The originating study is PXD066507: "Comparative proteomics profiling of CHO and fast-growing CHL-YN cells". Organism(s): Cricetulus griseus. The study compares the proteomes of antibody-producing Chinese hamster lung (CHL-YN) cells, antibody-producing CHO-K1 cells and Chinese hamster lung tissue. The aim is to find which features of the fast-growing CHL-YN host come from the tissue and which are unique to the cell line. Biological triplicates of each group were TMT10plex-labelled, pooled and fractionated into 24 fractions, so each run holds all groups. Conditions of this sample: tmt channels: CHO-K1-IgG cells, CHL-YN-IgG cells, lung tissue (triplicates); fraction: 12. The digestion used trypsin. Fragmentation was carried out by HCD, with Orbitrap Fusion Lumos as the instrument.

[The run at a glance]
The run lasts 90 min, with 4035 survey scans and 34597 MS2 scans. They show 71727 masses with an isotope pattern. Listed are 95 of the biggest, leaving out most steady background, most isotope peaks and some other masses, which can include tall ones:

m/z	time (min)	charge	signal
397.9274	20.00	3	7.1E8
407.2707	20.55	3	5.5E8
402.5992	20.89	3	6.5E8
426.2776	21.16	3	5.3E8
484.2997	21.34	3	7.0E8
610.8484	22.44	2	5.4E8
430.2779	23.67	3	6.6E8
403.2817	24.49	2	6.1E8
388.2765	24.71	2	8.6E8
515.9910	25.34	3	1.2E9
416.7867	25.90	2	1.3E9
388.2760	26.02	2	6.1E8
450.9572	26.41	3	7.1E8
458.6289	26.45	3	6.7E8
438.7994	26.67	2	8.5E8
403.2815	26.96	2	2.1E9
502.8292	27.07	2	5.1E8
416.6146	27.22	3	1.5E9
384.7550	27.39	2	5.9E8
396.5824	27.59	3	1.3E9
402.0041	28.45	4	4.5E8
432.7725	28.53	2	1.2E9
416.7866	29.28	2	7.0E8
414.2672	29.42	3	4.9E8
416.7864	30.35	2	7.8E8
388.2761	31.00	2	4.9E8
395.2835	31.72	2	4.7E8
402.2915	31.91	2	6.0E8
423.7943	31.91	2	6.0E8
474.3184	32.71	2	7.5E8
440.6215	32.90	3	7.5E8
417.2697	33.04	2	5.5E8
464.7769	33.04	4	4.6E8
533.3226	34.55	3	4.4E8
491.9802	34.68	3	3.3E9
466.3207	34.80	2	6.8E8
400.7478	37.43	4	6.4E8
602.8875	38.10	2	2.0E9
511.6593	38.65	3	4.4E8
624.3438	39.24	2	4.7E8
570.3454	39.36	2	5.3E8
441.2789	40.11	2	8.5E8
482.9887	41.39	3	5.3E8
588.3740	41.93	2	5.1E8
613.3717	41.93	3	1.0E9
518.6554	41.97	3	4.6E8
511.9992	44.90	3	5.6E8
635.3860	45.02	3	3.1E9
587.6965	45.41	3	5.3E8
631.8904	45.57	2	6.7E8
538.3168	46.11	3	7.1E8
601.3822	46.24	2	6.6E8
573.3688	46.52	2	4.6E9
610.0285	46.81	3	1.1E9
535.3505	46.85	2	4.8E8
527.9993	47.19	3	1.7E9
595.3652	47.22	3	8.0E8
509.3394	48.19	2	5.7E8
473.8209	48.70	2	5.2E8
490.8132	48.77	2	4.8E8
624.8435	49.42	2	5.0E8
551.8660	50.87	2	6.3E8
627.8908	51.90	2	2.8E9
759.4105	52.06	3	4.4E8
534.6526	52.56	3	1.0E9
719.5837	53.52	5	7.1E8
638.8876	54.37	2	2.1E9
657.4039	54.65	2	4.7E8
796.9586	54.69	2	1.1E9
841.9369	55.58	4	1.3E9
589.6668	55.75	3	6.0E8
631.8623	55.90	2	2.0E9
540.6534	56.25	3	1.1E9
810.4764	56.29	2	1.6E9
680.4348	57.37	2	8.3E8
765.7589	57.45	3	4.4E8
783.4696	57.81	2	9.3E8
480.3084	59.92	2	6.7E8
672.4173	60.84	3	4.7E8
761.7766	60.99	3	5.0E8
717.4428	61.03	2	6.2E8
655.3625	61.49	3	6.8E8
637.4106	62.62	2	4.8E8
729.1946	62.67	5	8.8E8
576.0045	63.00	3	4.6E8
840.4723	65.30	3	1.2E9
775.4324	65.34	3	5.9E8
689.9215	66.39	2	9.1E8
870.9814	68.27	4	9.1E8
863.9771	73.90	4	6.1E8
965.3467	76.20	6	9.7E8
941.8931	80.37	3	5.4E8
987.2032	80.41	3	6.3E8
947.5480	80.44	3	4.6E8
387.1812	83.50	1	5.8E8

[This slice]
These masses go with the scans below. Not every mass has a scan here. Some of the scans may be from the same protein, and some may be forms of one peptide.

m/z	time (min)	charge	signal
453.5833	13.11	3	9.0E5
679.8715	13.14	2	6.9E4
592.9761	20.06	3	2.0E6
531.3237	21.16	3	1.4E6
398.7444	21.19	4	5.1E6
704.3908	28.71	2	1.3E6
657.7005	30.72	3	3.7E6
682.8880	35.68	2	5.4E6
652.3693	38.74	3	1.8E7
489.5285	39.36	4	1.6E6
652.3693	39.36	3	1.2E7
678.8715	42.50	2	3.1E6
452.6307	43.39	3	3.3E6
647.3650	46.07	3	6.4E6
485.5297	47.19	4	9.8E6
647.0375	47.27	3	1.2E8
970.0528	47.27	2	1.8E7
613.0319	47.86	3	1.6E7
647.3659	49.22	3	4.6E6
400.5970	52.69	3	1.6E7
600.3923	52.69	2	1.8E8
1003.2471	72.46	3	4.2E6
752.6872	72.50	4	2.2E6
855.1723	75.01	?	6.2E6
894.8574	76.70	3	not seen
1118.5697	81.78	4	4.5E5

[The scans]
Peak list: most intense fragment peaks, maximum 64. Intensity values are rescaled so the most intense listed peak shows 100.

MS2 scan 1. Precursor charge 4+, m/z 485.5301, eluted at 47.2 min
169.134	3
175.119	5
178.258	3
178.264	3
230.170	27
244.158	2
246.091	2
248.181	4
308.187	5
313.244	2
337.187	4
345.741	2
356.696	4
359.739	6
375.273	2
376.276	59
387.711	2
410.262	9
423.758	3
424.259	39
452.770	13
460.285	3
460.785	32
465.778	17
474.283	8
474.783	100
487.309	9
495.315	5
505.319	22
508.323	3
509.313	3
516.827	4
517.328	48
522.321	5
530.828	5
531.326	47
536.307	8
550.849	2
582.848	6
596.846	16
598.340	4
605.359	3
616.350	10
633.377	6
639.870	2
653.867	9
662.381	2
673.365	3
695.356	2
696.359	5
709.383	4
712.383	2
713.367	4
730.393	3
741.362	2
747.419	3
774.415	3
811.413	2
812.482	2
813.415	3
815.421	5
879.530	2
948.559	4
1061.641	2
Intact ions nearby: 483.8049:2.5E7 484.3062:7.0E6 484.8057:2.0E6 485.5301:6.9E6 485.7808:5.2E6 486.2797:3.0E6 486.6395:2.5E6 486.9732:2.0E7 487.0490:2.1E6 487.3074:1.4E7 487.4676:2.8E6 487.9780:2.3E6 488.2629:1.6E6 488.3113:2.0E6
Ranked matches:
#1 (+229.16)-MK(+229.16)ETIMNQEK(+229.16) (confidence 0.99)
Protein: Transcription factor BTF3 (I79_016847, G3I0G1)
Peak annotations:
230.17: intact tag
244.16: y2-H2O++
246.09: internal MN
308.19: y3-H2O++
359.74: b2++
376.28: y1
424.26: b3++
465.78: b4-H2O++
474.78: b4++
487.31: y2-H2O
505.32: y2
522.32: b5-H2O++
531.33: b5++
596.85: b6++
616.35: y3-NH3
633.38: y3
653.87: b7++
709.38: b8-NH3++
730.39: y4-NH3
747.42: y4
948.56: b4
1061.64: b5

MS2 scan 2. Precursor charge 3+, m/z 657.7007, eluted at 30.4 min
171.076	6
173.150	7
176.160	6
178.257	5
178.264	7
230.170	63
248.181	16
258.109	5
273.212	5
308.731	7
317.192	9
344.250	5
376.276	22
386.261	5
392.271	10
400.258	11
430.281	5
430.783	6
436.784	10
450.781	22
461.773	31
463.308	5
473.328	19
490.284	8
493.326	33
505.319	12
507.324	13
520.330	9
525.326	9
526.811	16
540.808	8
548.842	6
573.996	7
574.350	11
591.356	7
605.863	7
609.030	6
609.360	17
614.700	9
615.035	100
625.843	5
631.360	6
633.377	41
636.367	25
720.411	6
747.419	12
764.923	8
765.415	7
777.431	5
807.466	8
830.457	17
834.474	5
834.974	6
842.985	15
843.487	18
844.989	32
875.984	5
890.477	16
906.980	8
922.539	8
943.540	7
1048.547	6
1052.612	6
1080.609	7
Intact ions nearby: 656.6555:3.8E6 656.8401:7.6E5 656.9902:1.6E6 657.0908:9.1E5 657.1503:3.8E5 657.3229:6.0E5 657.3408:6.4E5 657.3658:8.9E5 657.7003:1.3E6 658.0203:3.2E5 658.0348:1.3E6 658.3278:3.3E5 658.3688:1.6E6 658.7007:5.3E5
Against scan 1, the neutral mass is about 31.99 Da heavier. Shared peaks include scan 1's y1, y2, y3 and y4.
Ranked matches:
#1 (+229.16)-M(+15.99)K(+229.16)ETIM(+15.99)NQEK(+229.16) (confidence 0.90)
Protein: Transcription factor BTF3 (I79_016847, G3I0G1)
Peak annotations:
230.17: intact tag
317.19: y3++
376.28: y1
505.32: y2
633.38: y3
636.37: precursor-CH4SO+++
747.42: y4
830.46: y5-CH4SO
943.54: y6-CH4SO

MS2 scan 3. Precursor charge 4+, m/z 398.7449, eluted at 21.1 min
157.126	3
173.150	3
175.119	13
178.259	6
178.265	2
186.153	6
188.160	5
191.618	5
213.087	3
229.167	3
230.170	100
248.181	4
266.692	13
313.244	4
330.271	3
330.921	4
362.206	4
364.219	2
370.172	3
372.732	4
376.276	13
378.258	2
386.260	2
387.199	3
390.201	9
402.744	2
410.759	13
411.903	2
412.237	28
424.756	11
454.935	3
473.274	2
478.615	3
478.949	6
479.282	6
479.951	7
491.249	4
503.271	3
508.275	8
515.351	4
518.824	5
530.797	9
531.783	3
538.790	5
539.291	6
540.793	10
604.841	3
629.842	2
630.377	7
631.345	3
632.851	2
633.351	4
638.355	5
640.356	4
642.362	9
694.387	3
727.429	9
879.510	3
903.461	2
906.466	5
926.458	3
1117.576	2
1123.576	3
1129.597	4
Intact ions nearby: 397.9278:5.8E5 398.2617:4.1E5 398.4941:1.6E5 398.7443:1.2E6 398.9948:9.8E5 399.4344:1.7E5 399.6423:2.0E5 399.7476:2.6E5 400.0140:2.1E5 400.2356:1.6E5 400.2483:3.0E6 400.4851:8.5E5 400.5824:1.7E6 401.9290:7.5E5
Ranked matches:
#1 (+229.16)-C(+57.02)TK(+229.16)PDRK(+229.16) (confidence 0.99)
Protein: Protein transport protein Sec61 subunit gamma (H671_7g18192, A0A061I3M5)
Peak annotations:
230.17: intact tag
266.69: y2++
362.21: a1
364.22: y4-NH3++
372.73: y4++
376.28: y1
390.20: b1
424.76: b3++
491.25: b2
515.35: y2-NH3
530.80: b5++
630.38: y3-NH3
727.43: y4-NH3

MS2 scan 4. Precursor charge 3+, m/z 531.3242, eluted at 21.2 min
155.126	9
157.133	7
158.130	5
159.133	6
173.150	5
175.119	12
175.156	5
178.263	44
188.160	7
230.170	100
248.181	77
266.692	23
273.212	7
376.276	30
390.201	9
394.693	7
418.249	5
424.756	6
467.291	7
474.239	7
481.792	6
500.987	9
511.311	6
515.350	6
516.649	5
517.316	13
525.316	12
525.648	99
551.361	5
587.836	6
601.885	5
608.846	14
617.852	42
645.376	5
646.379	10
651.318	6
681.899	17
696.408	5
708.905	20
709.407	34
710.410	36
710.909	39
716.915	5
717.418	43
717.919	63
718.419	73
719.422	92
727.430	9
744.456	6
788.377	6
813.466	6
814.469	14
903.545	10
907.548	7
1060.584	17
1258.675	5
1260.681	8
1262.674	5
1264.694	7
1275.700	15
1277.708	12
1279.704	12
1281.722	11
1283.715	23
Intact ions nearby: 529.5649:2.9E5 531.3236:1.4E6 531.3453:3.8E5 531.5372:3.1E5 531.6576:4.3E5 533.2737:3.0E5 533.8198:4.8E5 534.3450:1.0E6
The same neutral mass as scan 3, in a different charge state and at about the same time. The peaks in common include that scan's b1, b3++, y1 and y2++.
Ranked matches:
#1 (+229.16)-C(+57.02)TK(+229.16)PDRK(+229.16) (confidence 0.99)
Protein: Protein transport protein Sec61 subunit gamma (H671_7g18192, A0A061I3M5)
Peak annotations:
230.17: intact tag
266.69: y2++
376.28: y1
390.20: b1
424.76: b3++
515.35: y2-NH3
525.32: precursor-H2O+++
525.65: precursor-NH3+++
551.36: y5++
601.89: y6++
608.85: b6++
727.43: y4-NH3
744.46: y4
1060.58: b5

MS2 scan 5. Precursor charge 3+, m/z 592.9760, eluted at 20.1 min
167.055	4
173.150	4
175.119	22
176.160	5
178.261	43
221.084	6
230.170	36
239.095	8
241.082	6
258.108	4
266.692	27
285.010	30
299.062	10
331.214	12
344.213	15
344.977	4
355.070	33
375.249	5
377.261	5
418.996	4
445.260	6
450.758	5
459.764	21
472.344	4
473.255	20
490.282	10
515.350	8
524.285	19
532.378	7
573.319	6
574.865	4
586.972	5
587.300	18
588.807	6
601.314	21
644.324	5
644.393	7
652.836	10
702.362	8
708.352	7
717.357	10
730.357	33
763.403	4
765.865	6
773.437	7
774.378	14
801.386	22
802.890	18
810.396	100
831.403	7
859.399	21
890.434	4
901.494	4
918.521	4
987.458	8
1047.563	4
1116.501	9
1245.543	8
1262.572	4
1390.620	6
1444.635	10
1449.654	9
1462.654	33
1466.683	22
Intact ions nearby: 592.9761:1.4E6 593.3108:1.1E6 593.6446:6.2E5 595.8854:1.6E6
Ranked matches:
#1 (+229.16)-NEQEEQEEK(+229.16)R (confidence 0.99)
Protein: Phosphatase and actin regulator (Phactr1, A0A8C2MJC0)
Peak annotations:
175.12: y1
230.17: intact tag
258.11: internal EQ
266.69: y2++
331.21: y3++
344.21: b1
445.26: a2
450.76: y5-H2O++
459.76: y5++
473.26: b2
515.35: y2-NH3
524.29: y6++
532.38: y2
573.32: a3
586.97: precursor-H2O+++
587.30: precursor-NH3+++
588.81: y7++
601.31: b3
644.32: y8-NH3++
644.39: y3-NH3
652.84: y8++
702.36: a4
708.35: y9-H2O++
717.36: y9++
730.36: b4
773.44: y4-NH3
831.40: a5
859.40: b5
901.49: y5-NH3
918.52: y5
987.46: b6
1047.56: y6
1116.50: b7
1245.54: b8

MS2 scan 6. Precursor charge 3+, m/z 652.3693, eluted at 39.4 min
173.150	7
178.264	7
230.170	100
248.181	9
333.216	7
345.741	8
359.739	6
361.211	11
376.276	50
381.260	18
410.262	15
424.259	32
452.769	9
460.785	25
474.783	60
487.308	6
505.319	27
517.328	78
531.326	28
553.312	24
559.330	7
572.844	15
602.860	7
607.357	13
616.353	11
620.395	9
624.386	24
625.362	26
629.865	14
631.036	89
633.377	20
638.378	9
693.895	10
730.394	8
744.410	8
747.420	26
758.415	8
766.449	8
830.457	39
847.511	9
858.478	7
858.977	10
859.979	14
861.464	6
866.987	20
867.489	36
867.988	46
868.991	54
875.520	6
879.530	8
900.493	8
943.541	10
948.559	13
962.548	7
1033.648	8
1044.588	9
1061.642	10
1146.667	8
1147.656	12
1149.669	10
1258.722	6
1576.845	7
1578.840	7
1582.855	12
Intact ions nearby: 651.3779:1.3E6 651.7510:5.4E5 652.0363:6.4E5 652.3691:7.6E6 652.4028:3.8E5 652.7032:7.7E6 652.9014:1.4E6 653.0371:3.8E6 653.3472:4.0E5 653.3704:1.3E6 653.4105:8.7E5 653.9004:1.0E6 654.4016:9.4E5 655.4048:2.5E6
Compared with scan 2, the neutral mass is about 15.99 Da lighter. Recurring here: scan 2's y1, y2, y3 and y4.
Ranked matches:
#1 (+229.16)-MK(+229.16)ETIM(+15.99)NQEK(+229.16) (confidence 0.99)
Protein: Transcription factor BTF3 (I79_016847, G3I0G1)
Peak annotations:
230.17: intact tag
333.22: a1
359.74: b2++
361.21: b1
376.28: y1
424.26: b3++
474.78: b4++
487.31: y2-H2O
505.32: y2
531.33: b5++
616.35: y3-NH3
631.04: precursor-CH4SO+++
633.38: y3
730.39: y4-NH3
747.42: y4
830.46: y5-CH4SO
847.51: b3
943.54: y6-CH4SO
948.56: b4
1033.65: a5
1044.59: y7-CH4SO
1061.64: b5
1258.72: b7-CH4SO

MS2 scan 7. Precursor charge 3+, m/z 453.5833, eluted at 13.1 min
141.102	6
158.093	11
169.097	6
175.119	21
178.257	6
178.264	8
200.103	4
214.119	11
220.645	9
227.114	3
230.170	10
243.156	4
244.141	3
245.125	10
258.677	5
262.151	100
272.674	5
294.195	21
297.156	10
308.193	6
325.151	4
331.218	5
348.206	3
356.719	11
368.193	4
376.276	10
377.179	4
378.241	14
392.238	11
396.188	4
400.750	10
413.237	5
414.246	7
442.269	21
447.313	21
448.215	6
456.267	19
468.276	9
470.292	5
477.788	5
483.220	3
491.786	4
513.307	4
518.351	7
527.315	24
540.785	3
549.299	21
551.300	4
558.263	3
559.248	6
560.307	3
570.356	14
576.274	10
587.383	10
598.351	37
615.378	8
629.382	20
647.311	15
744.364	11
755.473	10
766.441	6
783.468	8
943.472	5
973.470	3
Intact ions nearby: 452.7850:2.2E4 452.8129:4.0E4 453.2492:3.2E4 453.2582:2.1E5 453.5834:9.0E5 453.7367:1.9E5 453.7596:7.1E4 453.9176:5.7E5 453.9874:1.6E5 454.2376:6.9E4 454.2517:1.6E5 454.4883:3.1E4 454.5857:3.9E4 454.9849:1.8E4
Ranked matches:
#1 (+229.16)-RTGAPAQADSR (confidence 0.99)
Protein: Transcription factor BTF3 (I79_016847, G3I0G1)
Peak annotations:
141.10: internal AP-CO
158.09: y1-NH3
169.10: internal AP
175.12: y1
200.10: internal AQ
230.17: intact tag
244.14: y2-H2O
245.13: y2-NH3
262.15: y2
272.67: b3++
297.16: internal PAQ
308.19: b4++
348.21: b5-NH3++
356.72: b5++
368.19: internal APAQ
377.18: y3
392.24: b6++
448.22: y4
456.27: b7++
470.29: b2-NH3
483.22: internal PAQAD
491.79: b8++
527.32: b3-NH3
540.79: b9-NH3++
549.30: b9++
558.26: y5-H2O
559.25: y5-NH3
576.27: y5
587.38: a4
598.35: b4-NH3
615.38: b4
647.31: y6
744.36: y7
755.47: a6
766.44: b6-NH3
783.47: b6
973.47: y10

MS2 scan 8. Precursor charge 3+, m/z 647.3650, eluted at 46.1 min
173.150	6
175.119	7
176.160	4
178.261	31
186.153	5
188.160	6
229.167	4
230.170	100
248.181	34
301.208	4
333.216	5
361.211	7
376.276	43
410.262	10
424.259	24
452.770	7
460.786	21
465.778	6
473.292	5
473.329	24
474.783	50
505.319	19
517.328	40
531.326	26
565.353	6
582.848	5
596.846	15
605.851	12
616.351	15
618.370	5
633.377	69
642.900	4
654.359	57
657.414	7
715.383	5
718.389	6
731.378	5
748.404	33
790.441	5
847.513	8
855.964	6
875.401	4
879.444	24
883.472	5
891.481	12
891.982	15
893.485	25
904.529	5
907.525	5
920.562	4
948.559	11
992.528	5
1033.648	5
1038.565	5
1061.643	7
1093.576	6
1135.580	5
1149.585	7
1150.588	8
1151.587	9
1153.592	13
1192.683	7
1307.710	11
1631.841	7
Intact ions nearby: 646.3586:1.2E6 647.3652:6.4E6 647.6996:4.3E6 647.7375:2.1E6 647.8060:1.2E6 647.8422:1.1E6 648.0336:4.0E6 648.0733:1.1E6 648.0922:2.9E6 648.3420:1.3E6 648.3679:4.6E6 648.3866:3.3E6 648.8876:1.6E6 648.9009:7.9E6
Compared with scan 1, the neutral mass is about 0.98 Da heavier. The peaks in common include that scan's b4, b4++, b5, b5++, b6++, y1, y2 and y3. Moved by the same mass, divided by the ion's charge: that scan's b7++ to 654.36, y4 to 748.40.
Ranked matches:
#1 (+229.16)-MK(+229.16)ETIMN(+0.98)QEK(+229.16) (confidence 0.99)
Protein: Transcription factor BTF3 (I79_016847, G3I0G1)
Peak annotations:
230.17: intact tag
333.22: a1
361.21: b1
376.28: y1
424.26: b3++
465.78: b4-H2O++
474.78: b4++
505.32: y2
531.33: b5++
596.85: b6++
616.35: y3-NH3
633.38: y3
654.36: b7++
718.39: b8++
731.38: y4-NH3
748.40: y4
790.44: y9++
847.51: b3
879.44: y5
920.56: a4
948.56: b4
992.53: y6
1033.65: a5
1061.64: b5
1093.58: y7
1192.68: b6
1307.71: b7

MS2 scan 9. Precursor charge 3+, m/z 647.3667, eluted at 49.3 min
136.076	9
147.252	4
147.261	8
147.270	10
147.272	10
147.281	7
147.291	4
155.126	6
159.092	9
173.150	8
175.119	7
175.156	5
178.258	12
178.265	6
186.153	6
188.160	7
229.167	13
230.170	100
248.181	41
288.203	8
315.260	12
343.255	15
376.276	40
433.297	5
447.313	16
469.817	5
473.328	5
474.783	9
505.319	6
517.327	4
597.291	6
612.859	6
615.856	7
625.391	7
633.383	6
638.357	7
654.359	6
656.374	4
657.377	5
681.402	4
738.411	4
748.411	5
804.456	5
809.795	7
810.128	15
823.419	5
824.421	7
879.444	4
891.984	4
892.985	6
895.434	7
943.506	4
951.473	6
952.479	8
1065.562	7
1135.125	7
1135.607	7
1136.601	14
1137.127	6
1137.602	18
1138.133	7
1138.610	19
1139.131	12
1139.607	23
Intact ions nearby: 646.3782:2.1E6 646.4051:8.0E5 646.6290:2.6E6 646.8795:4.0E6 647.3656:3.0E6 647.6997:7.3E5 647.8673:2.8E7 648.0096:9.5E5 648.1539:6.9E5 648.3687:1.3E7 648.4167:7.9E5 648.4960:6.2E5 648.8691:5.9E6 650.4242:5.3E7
Same precursor as scan 8, but 3 min later. Shared peaks include scan 8's b4++, b7++, y1, y2, y3, y4 and y5.
Ranked matches:
#1 (+229.16)-MK(+229.16)ETIMN(+0.98)QEK(+229.16) (confidence 0.75)
Protein: Transcription factor BTF3 (I79_016847, G3I0G1), if the peptide is right
Peak annotations:
230.17: intact tag
376.28: y1
474.78: b4++
505.32: y2
633.38: y3
654.36: b7++
748.41: y4
879.44: y5

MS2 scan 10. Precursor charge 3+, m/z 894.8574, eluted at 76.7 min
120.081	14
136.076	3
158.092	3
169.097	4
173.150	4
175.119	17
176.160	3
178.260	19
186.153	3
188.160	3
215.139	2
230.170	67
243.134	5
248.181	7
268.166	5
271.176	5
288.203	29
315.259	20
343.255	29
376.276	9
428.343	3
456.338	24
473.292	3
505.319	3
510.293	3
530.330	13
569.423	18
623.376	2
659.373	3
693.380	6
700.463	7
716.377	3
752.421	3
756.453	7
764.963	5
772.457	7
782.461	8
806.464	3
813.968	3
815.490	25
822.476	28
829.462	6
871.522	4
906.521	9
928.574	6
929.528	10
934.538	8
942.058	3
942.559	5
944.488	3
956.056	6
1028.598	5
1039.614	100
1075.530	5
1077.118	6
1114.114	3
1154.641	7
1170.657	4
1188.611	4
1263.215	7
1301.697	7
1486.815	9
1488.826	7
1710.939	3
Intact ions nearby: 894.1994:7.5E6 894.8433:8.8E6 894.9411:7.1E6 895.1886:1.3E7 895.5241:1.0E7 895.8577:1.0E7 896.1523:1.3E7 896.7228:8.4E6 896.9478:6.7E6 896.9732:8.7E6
Ranked matches:
#1 (+229.16)-ILLMDLNEK(+229.16)DPAVLELEIR (confidence 0.99)
Protein: Paraoxonase (Pon1, G3HT85)
Peak annotations:
158.09: y1-NH3
169.10: internal PA
175.12: y1
215.14: internal LE-CO
230.17: intact tag
243.13: internal LE
268.17: internal PAV
271.18: y2-NH3
288.20: y2
315.26: a1
343.26: b1
428.34: a2
456.34: b2
473.29: internal K(+229.16)D
510.29: internal PAVLE
530.33: y4
569.42: b3
623.38: internal PAVLEL
659.37: y5
700.46: b4
716.38: internal NEK(+229.16)D
756.45: y11++
764.96: b9++
772.46: y6
813.97: b10-NH3++
815.49: b5
822.48: b10++
871.52: y7
906.52: b12++
928.57: b6
934.54: y14++
942.56: y8
956.06: b13++
1039.61: y9
1077.12: b15++
1114.11: y17++
1154.64: y10
1170.66: y18++

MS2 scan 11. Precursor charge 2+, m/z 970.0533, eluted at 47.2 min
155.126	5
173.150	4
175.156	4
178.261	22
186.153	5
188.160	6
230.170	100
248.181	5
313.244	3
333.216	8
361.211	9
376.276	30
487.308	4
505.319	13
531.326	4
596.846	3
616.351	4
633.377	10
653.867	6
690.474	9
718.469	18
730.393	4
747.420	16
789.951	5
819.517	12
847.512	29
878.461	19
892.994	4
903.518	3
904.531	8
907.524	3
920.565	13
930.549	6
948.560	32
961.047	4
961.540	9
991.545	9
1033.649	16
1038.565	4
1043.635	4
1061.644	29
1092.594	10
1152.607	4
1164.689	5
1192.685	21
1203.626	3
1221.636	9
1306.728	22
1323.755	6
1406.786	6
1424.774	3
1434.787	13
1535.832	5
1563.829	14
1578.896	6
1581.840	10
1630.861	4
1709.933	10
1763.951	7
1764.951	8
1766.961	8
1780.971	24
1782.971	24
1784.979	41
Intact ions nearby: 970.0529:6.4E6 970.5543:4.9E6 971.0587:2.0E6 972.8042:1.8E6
The same neutral mass as scan 1, at another charge and at about the same time. Recurring here: scan 1's b5, b5++, b6++, b7++, y1, y2, y3 and y4.
Ranked matches:
#1 (+229.16)-MK(+229.16)ETIMNQEK(+229.16) (confidence 0.99)
Protein: Transcription factor BTF3 (I79_016847, G3I0G1)
Peak annotations:
230.17: intact tag
333.22: a1
361.21: b1
376.28: y1
487.31: y2-H2O
505.32: y2
531.33: b5++
596.85: b6++
616.35: y3-NH3
633.38: y3
653.87: b7++
690.47: a2
718.47: b2
730.39: y4-NH3
747.42: y4
789.95: y9++
819.52: a3
847.51: b3
878.46: y5
920.57: a4
930.55: b4-H2O
948.56: b4
961.05: precursor-H2O++
961.54: precursor-NH3++
991.55: y6
1033.65: a5
1043.64: b5-H2O
1061.64: b5
1092.59: y7
1164.69: a6
1192.69: b6
1203.63: y8-H2O
1221.64: y8
1306.73: b7
1406.79: a8
1434.79: b8
1535.83: a9
1563.83: b9
1578.90: y9

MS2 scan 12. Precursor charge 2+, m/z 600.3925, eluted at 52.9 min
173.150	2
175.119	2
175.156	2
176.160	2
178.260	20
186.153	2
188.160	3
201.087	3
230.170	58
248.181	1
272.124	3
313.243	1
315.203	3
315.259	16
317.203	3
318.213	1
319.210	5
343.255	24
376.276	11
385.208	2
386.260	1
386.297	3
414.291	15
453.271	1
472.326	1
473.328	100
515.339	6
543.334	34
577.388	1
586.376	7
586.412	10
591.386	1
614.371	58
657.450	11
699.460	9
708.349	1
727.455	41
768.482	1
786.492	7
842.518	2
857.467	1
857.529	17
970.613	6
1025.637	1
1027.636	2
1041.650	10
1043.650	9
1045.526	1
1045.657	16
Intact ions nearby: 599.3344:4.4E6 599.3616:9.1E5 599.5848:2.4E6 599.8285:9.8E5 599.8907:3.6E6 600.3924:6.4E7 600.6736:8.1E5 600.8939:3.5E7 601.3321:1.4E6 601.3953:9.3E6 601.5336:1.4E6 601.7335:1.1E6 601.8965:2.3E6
Ranked matches:
#1 (+229.16)-LAEALPK(+229.16) (confidence 0.99)
Protein: Transcription factor BTF3 (I79_016847, G3I0G1)
Peak annotations:
201.09: internal AE
230.17: intact tag
272.12: internal AEA
315.26: a1
343.26: b1
376.28: y1
385.21: internal AEAL
386.30: a2
414.29: b2
473.33: y2
515.34: a3
543.33: b3
586.38: a4
586.41: y3
591.39: precursor-H2O++
614.37: b4
657.45: y4
699.46: a5
727.46: b5
768.48: y5-H2O
786.49: y5
857.53: y6

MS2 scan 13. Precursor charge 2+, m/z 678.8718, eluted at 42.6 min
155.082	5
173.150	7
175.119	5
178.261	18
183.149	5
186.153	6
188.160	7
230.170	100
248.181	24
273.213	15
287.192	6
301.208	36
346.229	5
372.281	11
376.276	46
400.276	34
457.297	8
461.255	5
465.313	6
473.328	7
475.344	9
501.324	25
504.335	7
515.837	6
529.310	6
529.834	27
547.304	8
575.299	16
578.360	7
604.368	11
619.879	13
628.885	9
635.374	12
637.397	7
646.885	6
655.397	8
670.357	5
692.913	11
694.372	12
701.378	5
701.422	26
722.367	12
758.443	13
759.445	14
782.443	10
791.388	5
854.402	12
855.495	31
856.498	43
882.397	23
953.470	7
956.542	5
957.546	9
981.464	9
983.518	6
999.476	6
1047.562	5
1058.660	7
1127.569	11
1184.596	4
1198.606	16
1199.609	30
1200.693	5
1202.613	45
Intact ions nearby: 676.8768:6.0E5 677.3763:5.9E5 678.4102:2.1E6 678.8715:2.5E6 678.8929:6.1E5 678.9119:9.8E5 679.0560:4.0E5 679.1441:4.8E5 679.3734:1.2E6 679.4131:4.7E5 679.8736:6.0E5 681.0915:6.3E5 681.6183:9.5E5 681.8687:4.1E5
Ranked matches:
#1 (+229.16)-GSSNFC(+57.02)VK(+229.16) (confidence 0.99)
Protein: Adenosylhomocysteinase (H671_1g1210, A0A061IMQ1)
Peak annotations:
230.17: intact tag
287.19: b1
346.23: a2
376.28: y1
461.26: b3
475.34: y2
547.30: a4
575.30: b4
635.37: y3
670.36: precursor-NH3++
694.37: a5
722.37: b5
782.44: y4
854.40: a6
882.40: b6
953.47: a7
981.46: b7
983.52: y6
Probably mixed in: (+229.16)-AVTPGPPMK(+229.16), 2+, precursor 678.41. Ions: b2 400.28, b3 501.32, y3 604.37, b5 655.40, y4 701.42, y5 758.44, y6 855.50, y7 956.54

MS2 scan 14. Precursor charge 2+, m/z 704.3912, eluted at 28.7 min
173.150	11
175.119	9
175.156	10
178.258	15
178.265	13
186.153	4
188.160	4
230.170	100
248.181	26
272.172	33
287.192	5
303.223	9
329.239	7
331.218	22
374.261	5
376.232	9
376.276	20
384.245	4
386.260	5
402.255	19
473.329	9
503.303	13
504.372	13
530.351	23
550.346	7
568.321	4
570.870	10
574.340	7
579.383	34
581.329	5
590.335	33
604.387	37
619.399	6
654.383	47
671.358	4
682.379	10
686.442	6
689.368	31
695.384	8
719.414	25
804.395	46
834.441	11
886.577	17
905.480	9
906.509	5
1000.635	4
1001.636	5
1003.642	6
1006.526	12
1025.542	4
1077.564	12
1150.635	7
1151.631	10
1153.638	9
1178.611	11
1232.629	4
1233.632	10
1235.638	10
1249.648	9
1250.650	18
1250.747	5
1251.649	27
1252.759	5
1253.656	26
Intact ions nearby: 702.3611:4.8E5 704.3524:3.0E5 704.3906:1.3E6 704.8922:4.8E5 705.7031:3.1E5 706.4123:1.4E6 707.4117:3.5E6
Ranked matches:
#1 (+229.16)-TATADDK(+100.02)K(+229.16) (confidence 0.90)
Protein: Transcription factor BTF3 (I79_016847, G3I0G1)
Peak annotations:
230.17: intact tag
303.22: a1
331.22: b1
374.26: a2
376.28: y1
384.25: b2-H2O
402.26: b2
503.30: b3
574.34: b4
604.39: y2
671.36: b5-H2O
689.37: b5
695.38: precursor-H2O++
719.41: y3
804.40: b6
834.44: y4
905.48: y5
1006.53: y6
1077.56: y7

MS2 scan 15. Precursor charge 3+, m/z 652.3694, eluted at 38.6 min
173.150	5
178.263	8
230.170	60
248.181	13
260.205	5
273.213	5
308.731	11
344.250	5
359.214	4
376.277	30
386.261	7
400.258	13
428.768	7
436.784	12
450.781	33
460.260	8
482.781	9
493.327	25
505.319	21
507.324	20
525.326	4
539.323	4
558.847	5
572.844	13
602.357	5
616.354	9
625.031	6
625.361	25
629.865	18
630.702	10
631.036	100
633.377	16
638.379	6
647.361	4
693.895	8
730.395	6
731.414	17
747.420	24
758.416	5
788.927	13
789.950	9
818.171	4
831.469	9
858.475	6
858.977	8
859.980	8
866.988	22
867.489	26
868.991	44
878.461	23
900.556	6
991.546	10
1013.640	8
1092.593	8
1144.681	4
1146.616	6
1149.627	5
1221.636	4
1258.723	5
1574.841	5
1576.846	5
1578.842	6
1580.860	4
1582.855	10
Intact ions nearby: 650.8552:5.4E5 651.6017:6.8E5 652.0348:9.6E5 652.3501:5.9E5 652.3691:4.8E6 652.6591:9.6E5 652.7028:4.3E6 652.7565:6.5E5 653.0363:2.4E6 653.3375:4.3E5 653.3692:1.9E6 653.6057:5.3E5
The same precursor as scan 6. A modification may sit on another residue here, which would move the fragments between the two sites. The peaks in common include that scan's y1, y2, y3 and y4.
Ranked matches:
#1 (+229.16)-M(+15.99)K(+229.16)ETIMNQEK(+229.16) (confidence 0.99)
Protein: Transcription factor BTF3 (I79_016847, G3I0G1)
Peak annotations:
230.17: intact tag
376.28: y1
482.78: b4++
505.32: y2
539.32: b5++
616.35: y3-NH3
631.04: precursor-CH4SO+++
633.38: y3
730.40: y4-NH3
747.42: y4
789.95: y9++
878.46: y5
900.56: b4-CH4SO
991.55: y6
1013.64: b5-CH4SO
1092.59: y7
1144.68: b6-CH4SO
1221.64: y8
1258.72: b7-CH4SO

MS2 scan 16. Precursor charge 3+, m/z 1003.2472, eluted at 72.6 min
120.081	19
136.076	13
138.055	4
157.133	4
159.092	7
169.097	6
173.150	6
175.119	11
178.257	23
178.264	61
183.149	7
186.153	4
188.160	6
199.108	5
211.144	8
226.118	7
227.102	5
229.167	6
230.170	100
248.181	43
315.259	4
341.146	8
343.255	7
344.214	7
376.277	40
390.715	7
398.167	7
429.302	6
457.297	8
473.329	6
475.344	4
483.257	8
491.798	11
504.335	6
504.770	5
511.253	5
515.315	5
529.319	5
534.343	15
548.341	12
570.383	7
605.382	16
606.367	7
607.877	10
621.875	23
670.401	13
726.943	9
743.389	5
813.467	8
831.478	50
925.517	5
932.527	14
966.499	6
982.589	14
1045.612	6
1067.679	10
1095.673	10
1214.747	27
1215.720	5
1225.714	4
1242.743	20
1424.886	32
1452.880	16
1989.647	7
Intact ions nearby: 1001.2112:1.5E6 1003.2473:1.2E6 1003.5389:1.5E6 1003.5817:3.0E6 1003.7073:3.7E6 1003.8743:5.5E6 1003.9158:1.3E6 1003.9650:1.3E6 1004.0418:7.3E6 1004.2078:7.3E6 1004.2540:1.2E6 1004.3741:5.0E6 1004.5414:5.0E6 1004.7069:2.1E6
Ranked matches:
#1 (+229.16)-ERPISLGIFPLPAGDGLLTPETQK(+229.16) (confidence 0.99)
Protein: Protein transport protein Sec61 subunit gamma (H671_7g18192, A0A061I3M5)
Peak annotations:
120.08: F immonium
226.12: internal PAG
230.17: intact tag
341.15: internal PAGD
376.28: y1
398.17: internal PAGDG
491.80: b7++
504.34: y2
511.25: internal PAGDGL
515.32: b2
548.34: b8++
605.38: y3
621.88: b9++
670.40: b10++
726.94: b11++
813.47: y5-H2O
831.48: y5
925.52: b16++
932.53: y6
982.59: b7
1045.61: y7
1067.68: a8
1095.67: b8
1214.75: a9
1215.72: y9
1225.71: b9-NH3
1242.74: b9
1424.89: a11
1452.88: b11

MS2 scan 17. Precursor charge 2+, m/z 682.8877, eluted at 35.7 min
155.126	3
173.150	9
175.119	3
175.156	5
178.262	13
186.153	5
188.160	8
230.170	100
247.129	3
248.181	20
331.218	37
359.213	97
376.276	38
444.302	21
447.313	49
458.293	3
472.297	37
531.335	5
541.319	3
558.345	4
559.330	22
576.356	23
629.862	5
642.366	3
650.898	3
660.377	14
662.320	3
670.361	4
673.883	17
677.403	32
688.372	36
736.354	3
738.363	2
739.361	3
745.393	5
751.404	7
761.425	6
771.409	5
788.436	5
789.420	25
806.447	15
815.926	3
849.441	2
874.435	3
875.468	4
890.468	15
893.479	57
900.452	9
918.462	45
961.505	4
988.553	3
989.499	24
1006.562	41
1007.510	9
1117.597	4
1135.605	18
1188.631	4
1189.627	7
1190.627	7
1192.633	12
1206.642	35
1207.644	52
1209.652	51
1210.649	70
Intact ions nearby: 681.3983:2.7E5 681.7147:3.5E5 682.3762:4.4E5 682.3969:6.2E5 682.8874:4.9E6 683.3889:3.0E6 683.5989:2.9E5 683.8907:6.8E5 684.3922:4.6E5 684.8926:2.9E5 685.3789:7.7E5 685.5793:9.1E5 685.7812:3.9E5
Ranked matches:
#1 (+229.16)-EISETEAK(+229.16) (confidence 0.99)
Protein: Transcription factor E3 isoform X1 (Tfe3, A0A9J7JT36)
Peak annotations:
230.17: intact tag
331.22: a1
359.21: b1
376.28: y1
444.30: a2
447.31: y2
472.30: b2
531.34: a3
541.32: b3-H2O
558.35: y3-H2O
559.33: b3
576.36: y3
660.38: y4-NH3
670.36: b4-H2O
673.88: precursor-H2O++
677.40: y4
688.37: b4
761.43: a5
771.41: b5-H2O
788.44: y5-H2O
789.42: b5
806.45: y5
875.47: y6-H2O
890.47: a6
893.48: y6
900.45: b6-H2O
918.46: b6
961.51: a7
988.55: y7-H2O
989.50: b7
1006.56: y7

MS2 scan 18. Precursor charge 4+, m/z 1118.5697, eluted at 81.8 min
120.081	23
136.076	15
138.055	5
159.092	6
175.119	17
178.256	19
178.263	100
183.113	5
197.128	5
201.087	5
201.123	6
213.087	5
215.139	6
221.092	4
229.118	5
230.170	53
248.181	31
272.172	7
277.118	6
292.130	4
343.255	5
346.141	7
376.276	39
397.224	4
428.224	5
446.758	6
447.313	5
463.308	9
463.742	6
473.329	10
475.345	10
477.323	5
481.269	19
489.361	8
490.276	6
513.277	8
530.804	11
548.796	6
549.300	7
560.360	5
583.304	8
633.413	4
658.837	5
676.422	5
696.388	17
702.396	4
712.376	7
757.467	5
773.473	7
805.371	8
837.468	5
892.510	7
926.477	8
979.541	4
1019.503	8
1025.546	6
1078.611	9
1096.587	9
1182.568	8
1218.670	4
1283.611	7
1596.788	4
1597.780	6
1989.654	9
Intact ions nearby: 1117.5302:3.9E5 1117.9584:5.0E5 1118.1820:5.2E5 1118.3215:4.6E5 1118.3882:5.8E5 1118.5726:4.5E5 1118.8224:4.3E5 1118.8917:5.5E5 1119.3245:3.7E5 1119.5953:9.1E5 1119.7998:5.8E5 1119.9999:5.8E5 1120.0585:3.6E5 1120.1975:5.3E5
Ranked matches:
#1 (+229.16)-HTDLPVSVFESVIDIINGEATM(+15.99)LFAELTYTLATEEAER picked at isotope +1 (confidence 0.85)
Protein: COP9 signalosome complex subunit 6 (Cops6, G3I5F0)
Peak annotations:
120.08: F immonium
136.08: Y immonium
175.12: y1
230.17: intact tag
397.22: b5++
446.76: b6++
481.27: b7-H2O++
490.28: b7++
530.80: b8-H2O++
583.30: b3
696.39: b4
712.38: b11-H2O++
805.37: y7
892.51: b6
979.54: b7
1019.50: y9
1078.61: b8
1182.57: y10
1283.61: y11
1596.79: y14
1597.78: y14 iso1

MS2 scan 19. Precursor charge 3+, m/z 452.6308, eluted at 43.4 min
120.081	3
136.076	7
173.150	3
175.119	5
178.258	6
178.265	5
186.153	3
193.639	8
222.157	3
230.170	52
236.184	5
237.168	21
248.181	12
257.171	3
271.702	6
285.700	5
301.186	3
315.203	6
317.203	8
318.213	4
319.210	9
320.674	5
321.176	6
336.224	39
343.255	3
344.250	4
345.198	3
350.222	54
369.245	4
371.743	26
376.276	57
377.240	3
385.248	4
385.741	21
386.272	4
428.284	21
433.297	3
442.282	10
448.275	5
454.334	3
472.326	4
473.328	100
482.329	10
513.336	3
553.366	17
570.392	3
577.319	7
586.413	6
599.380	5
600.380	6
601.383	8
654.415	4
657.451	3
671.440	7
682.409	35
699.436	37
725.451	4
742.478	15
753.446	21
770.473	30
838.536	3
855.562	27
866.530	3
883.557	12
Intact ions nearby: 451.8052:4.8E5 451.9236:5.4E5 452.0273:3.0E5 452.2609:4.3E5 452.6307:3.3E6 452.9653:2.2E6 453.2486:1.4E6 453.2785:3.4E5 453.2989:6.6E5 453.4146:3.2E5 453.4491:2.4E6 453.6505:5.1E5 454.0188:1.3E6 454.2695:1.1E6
Compared with scan 12, this peptide measures about 156.10 Da heavier. Recurring here: scan 12's y1, y2, y3 and y4. Moved by the same mass: scan 12's b2 to 570.39 (b3 here), b3 to 699.44 (b4 here), b4 to 770.47 (b5 here), b5 to 883.56 (b6 here).
Ranked matches:
#1 (+229.16)-RLAEALPK(+229.16) (confidence 0.99)
Protein: Transcription factor BTF3 (I79_016847, G3I0G1)
Peak annotations:
193.64: b1++
230.17: intact tag
237.17: y2++
285.70: b3++
350.22: b4++
376.28: y1
385.74: b5++
386.27: b1
442.28: b6++
473.33: y2
482.33: b2-NH3
553.37: b3-NH3
570.39: b3
586.41: y3
657.45: y4
671.44: a4
682.41: b4-NH3
699.44: b4
742.48: a5
753.45: b5-NH3
770.47: b5
855.56: a6
866.53: b6-NH3
883.56: b6

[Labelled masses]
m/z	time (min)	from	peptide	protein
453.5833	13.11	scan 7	(+229.16)-RTGAPAQADSR	Transcription factor BTF3 (G3I0G1)
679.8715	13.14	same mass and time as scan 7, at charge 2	(+229.16)-RTGAPAQADSR	Transcription factor BTF3 (G3I0G1)
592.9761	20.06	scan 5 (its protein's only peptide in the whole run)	(+229.16)-NEQEEQEEK(+229.16)R	Phactr1 (rests on one peptide)
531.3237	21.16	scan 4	(+229.16)-C(+57.02)TK(+229.16)PDRK(+229.16)	Protein transport protein Sec61 subunit gamma (A0A061I3M5)
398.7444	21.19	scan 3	(+229.16)-C(+57.02)TK(+229.16)PDRK(+229.16)	Protein transport protein Sec61 subunit gamma (A0A061I3M5)
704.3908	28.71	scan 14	(+229.16)-TATADDK(+100.02)K(+229.16)	Transcription factor BTF3 (G3I0G1)
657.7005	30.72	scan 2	(+229.16)-M(+15.99)K(+229.16)ETIM(+15.99)NQEK(+229.16)	Transcription factor BTF3 (G3I0G1)
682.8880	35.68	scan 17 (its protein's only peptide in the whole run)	(+229.16)-EISETEAK(+229.16)	Tfe3 (rests on one peptide)
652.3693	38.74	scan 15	(+229.16)-M(+15.99)K(+229.16)ETIMNQEK(+229.16)	Transcription factor BTF3 (G3I0G1)
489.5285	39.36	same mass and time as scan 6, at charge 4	(+229.16)-MK(+229.16)ETIM(+15.99)NQEK(+229.16)	Transcription factor BTF3 (G3I0G1)
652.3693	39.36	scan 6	(+229.16)-MK(+229.16)ETIM(+15.99)NQEK(+229.16)	Transcription factor BTF3 (G3I0G1)
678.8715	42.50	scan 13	(+229.16)-GSSNFC(+57.02)VK(+229.16)	Adenosylhomocysteinase (A0A061IMQ1)
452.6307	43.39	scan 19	(+229.16)-RLAEALPK(+229.16)	Transcription factor BTF3 (G3I0G1)
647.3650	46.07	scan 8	(+229.16)-MK(+229.16)ETIMN(+0.98)QEK(+229.16)	Transcription factor BTF3 (G3I0G1)
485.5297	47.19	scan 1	(+229.16)-MK(+229.16)ETIMNQEK(+229.16)	Transcription factor BTF3 (G3I0G1)
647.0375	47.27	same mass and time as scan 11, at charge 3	(+229.16)-MK(+229.16)ETIMNQEK(+229.16)	Transcription factor BTF3 (G3I0G1)
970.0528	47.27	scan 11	(+229.16)-MK(+229.16)ETIMNQEK(+229.16)	Transcription factor BTF3 (G3I0G1)
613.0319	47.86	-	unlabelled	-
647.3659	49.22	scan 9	(+229.16)-MK(+229.16)ETIMN(+0.98)QEK(+229.16) (uncertain)	Transcription factor BTF3 (G3I0G1), if the peptide is right
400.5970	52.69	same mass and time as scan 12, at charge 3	(+229.16)-LAEALPK(+229.16)	Transcription factor BTF3 (G3I0G1)
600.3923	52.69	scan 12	(+229.16)-LAEALPK(+229.16)	Transcription factor BTF3 (G3I0G1)
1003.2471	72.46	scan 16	(+229.16)-ERPISLGIFPLPAGDGLLTPETQK(+229.16)	Protein transport protein Sec61 subunit gamma (A0A061I3M5)
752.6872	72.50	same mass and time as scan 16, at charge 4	(+229.16)-ERPISLGIFPLPAGDGLLTPETQK(+229.16)	Protein transport protein Sec61 subunit gamma (A0A061I3M5)
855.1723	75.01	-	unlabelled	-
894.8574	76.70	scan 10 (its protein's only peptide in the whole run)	(+229.16)-ILLMDLNEK(+229.16)DPAVLELEIR	Pon1 (rests on one peptide)
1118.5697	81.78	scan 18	(+229.16)-HTDLPVSVFESVIDIINGEATM(+15.99)LFAELTYTLATEEAER picked at isotope +1	Cops6

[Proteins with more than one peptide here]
- Scans 1, 2, 6, 7, 8, 11, 12, 14, 15 and 19: 5 peptides of Transcription factor BTF3 (I79_016847, G3I0G1). These scans cover residues 3-13, 45-54, 80-87 and 164-171 of its 528 residues. Scan 9 may belong here too.
- Scans 3, 4 and 16: 2 peptides of Protein transport protein Sec61 subunit gamma (H671_7g18192, A0A061I3M5). These scans cover residues 25-31 and 183-206 of its 1264 residues.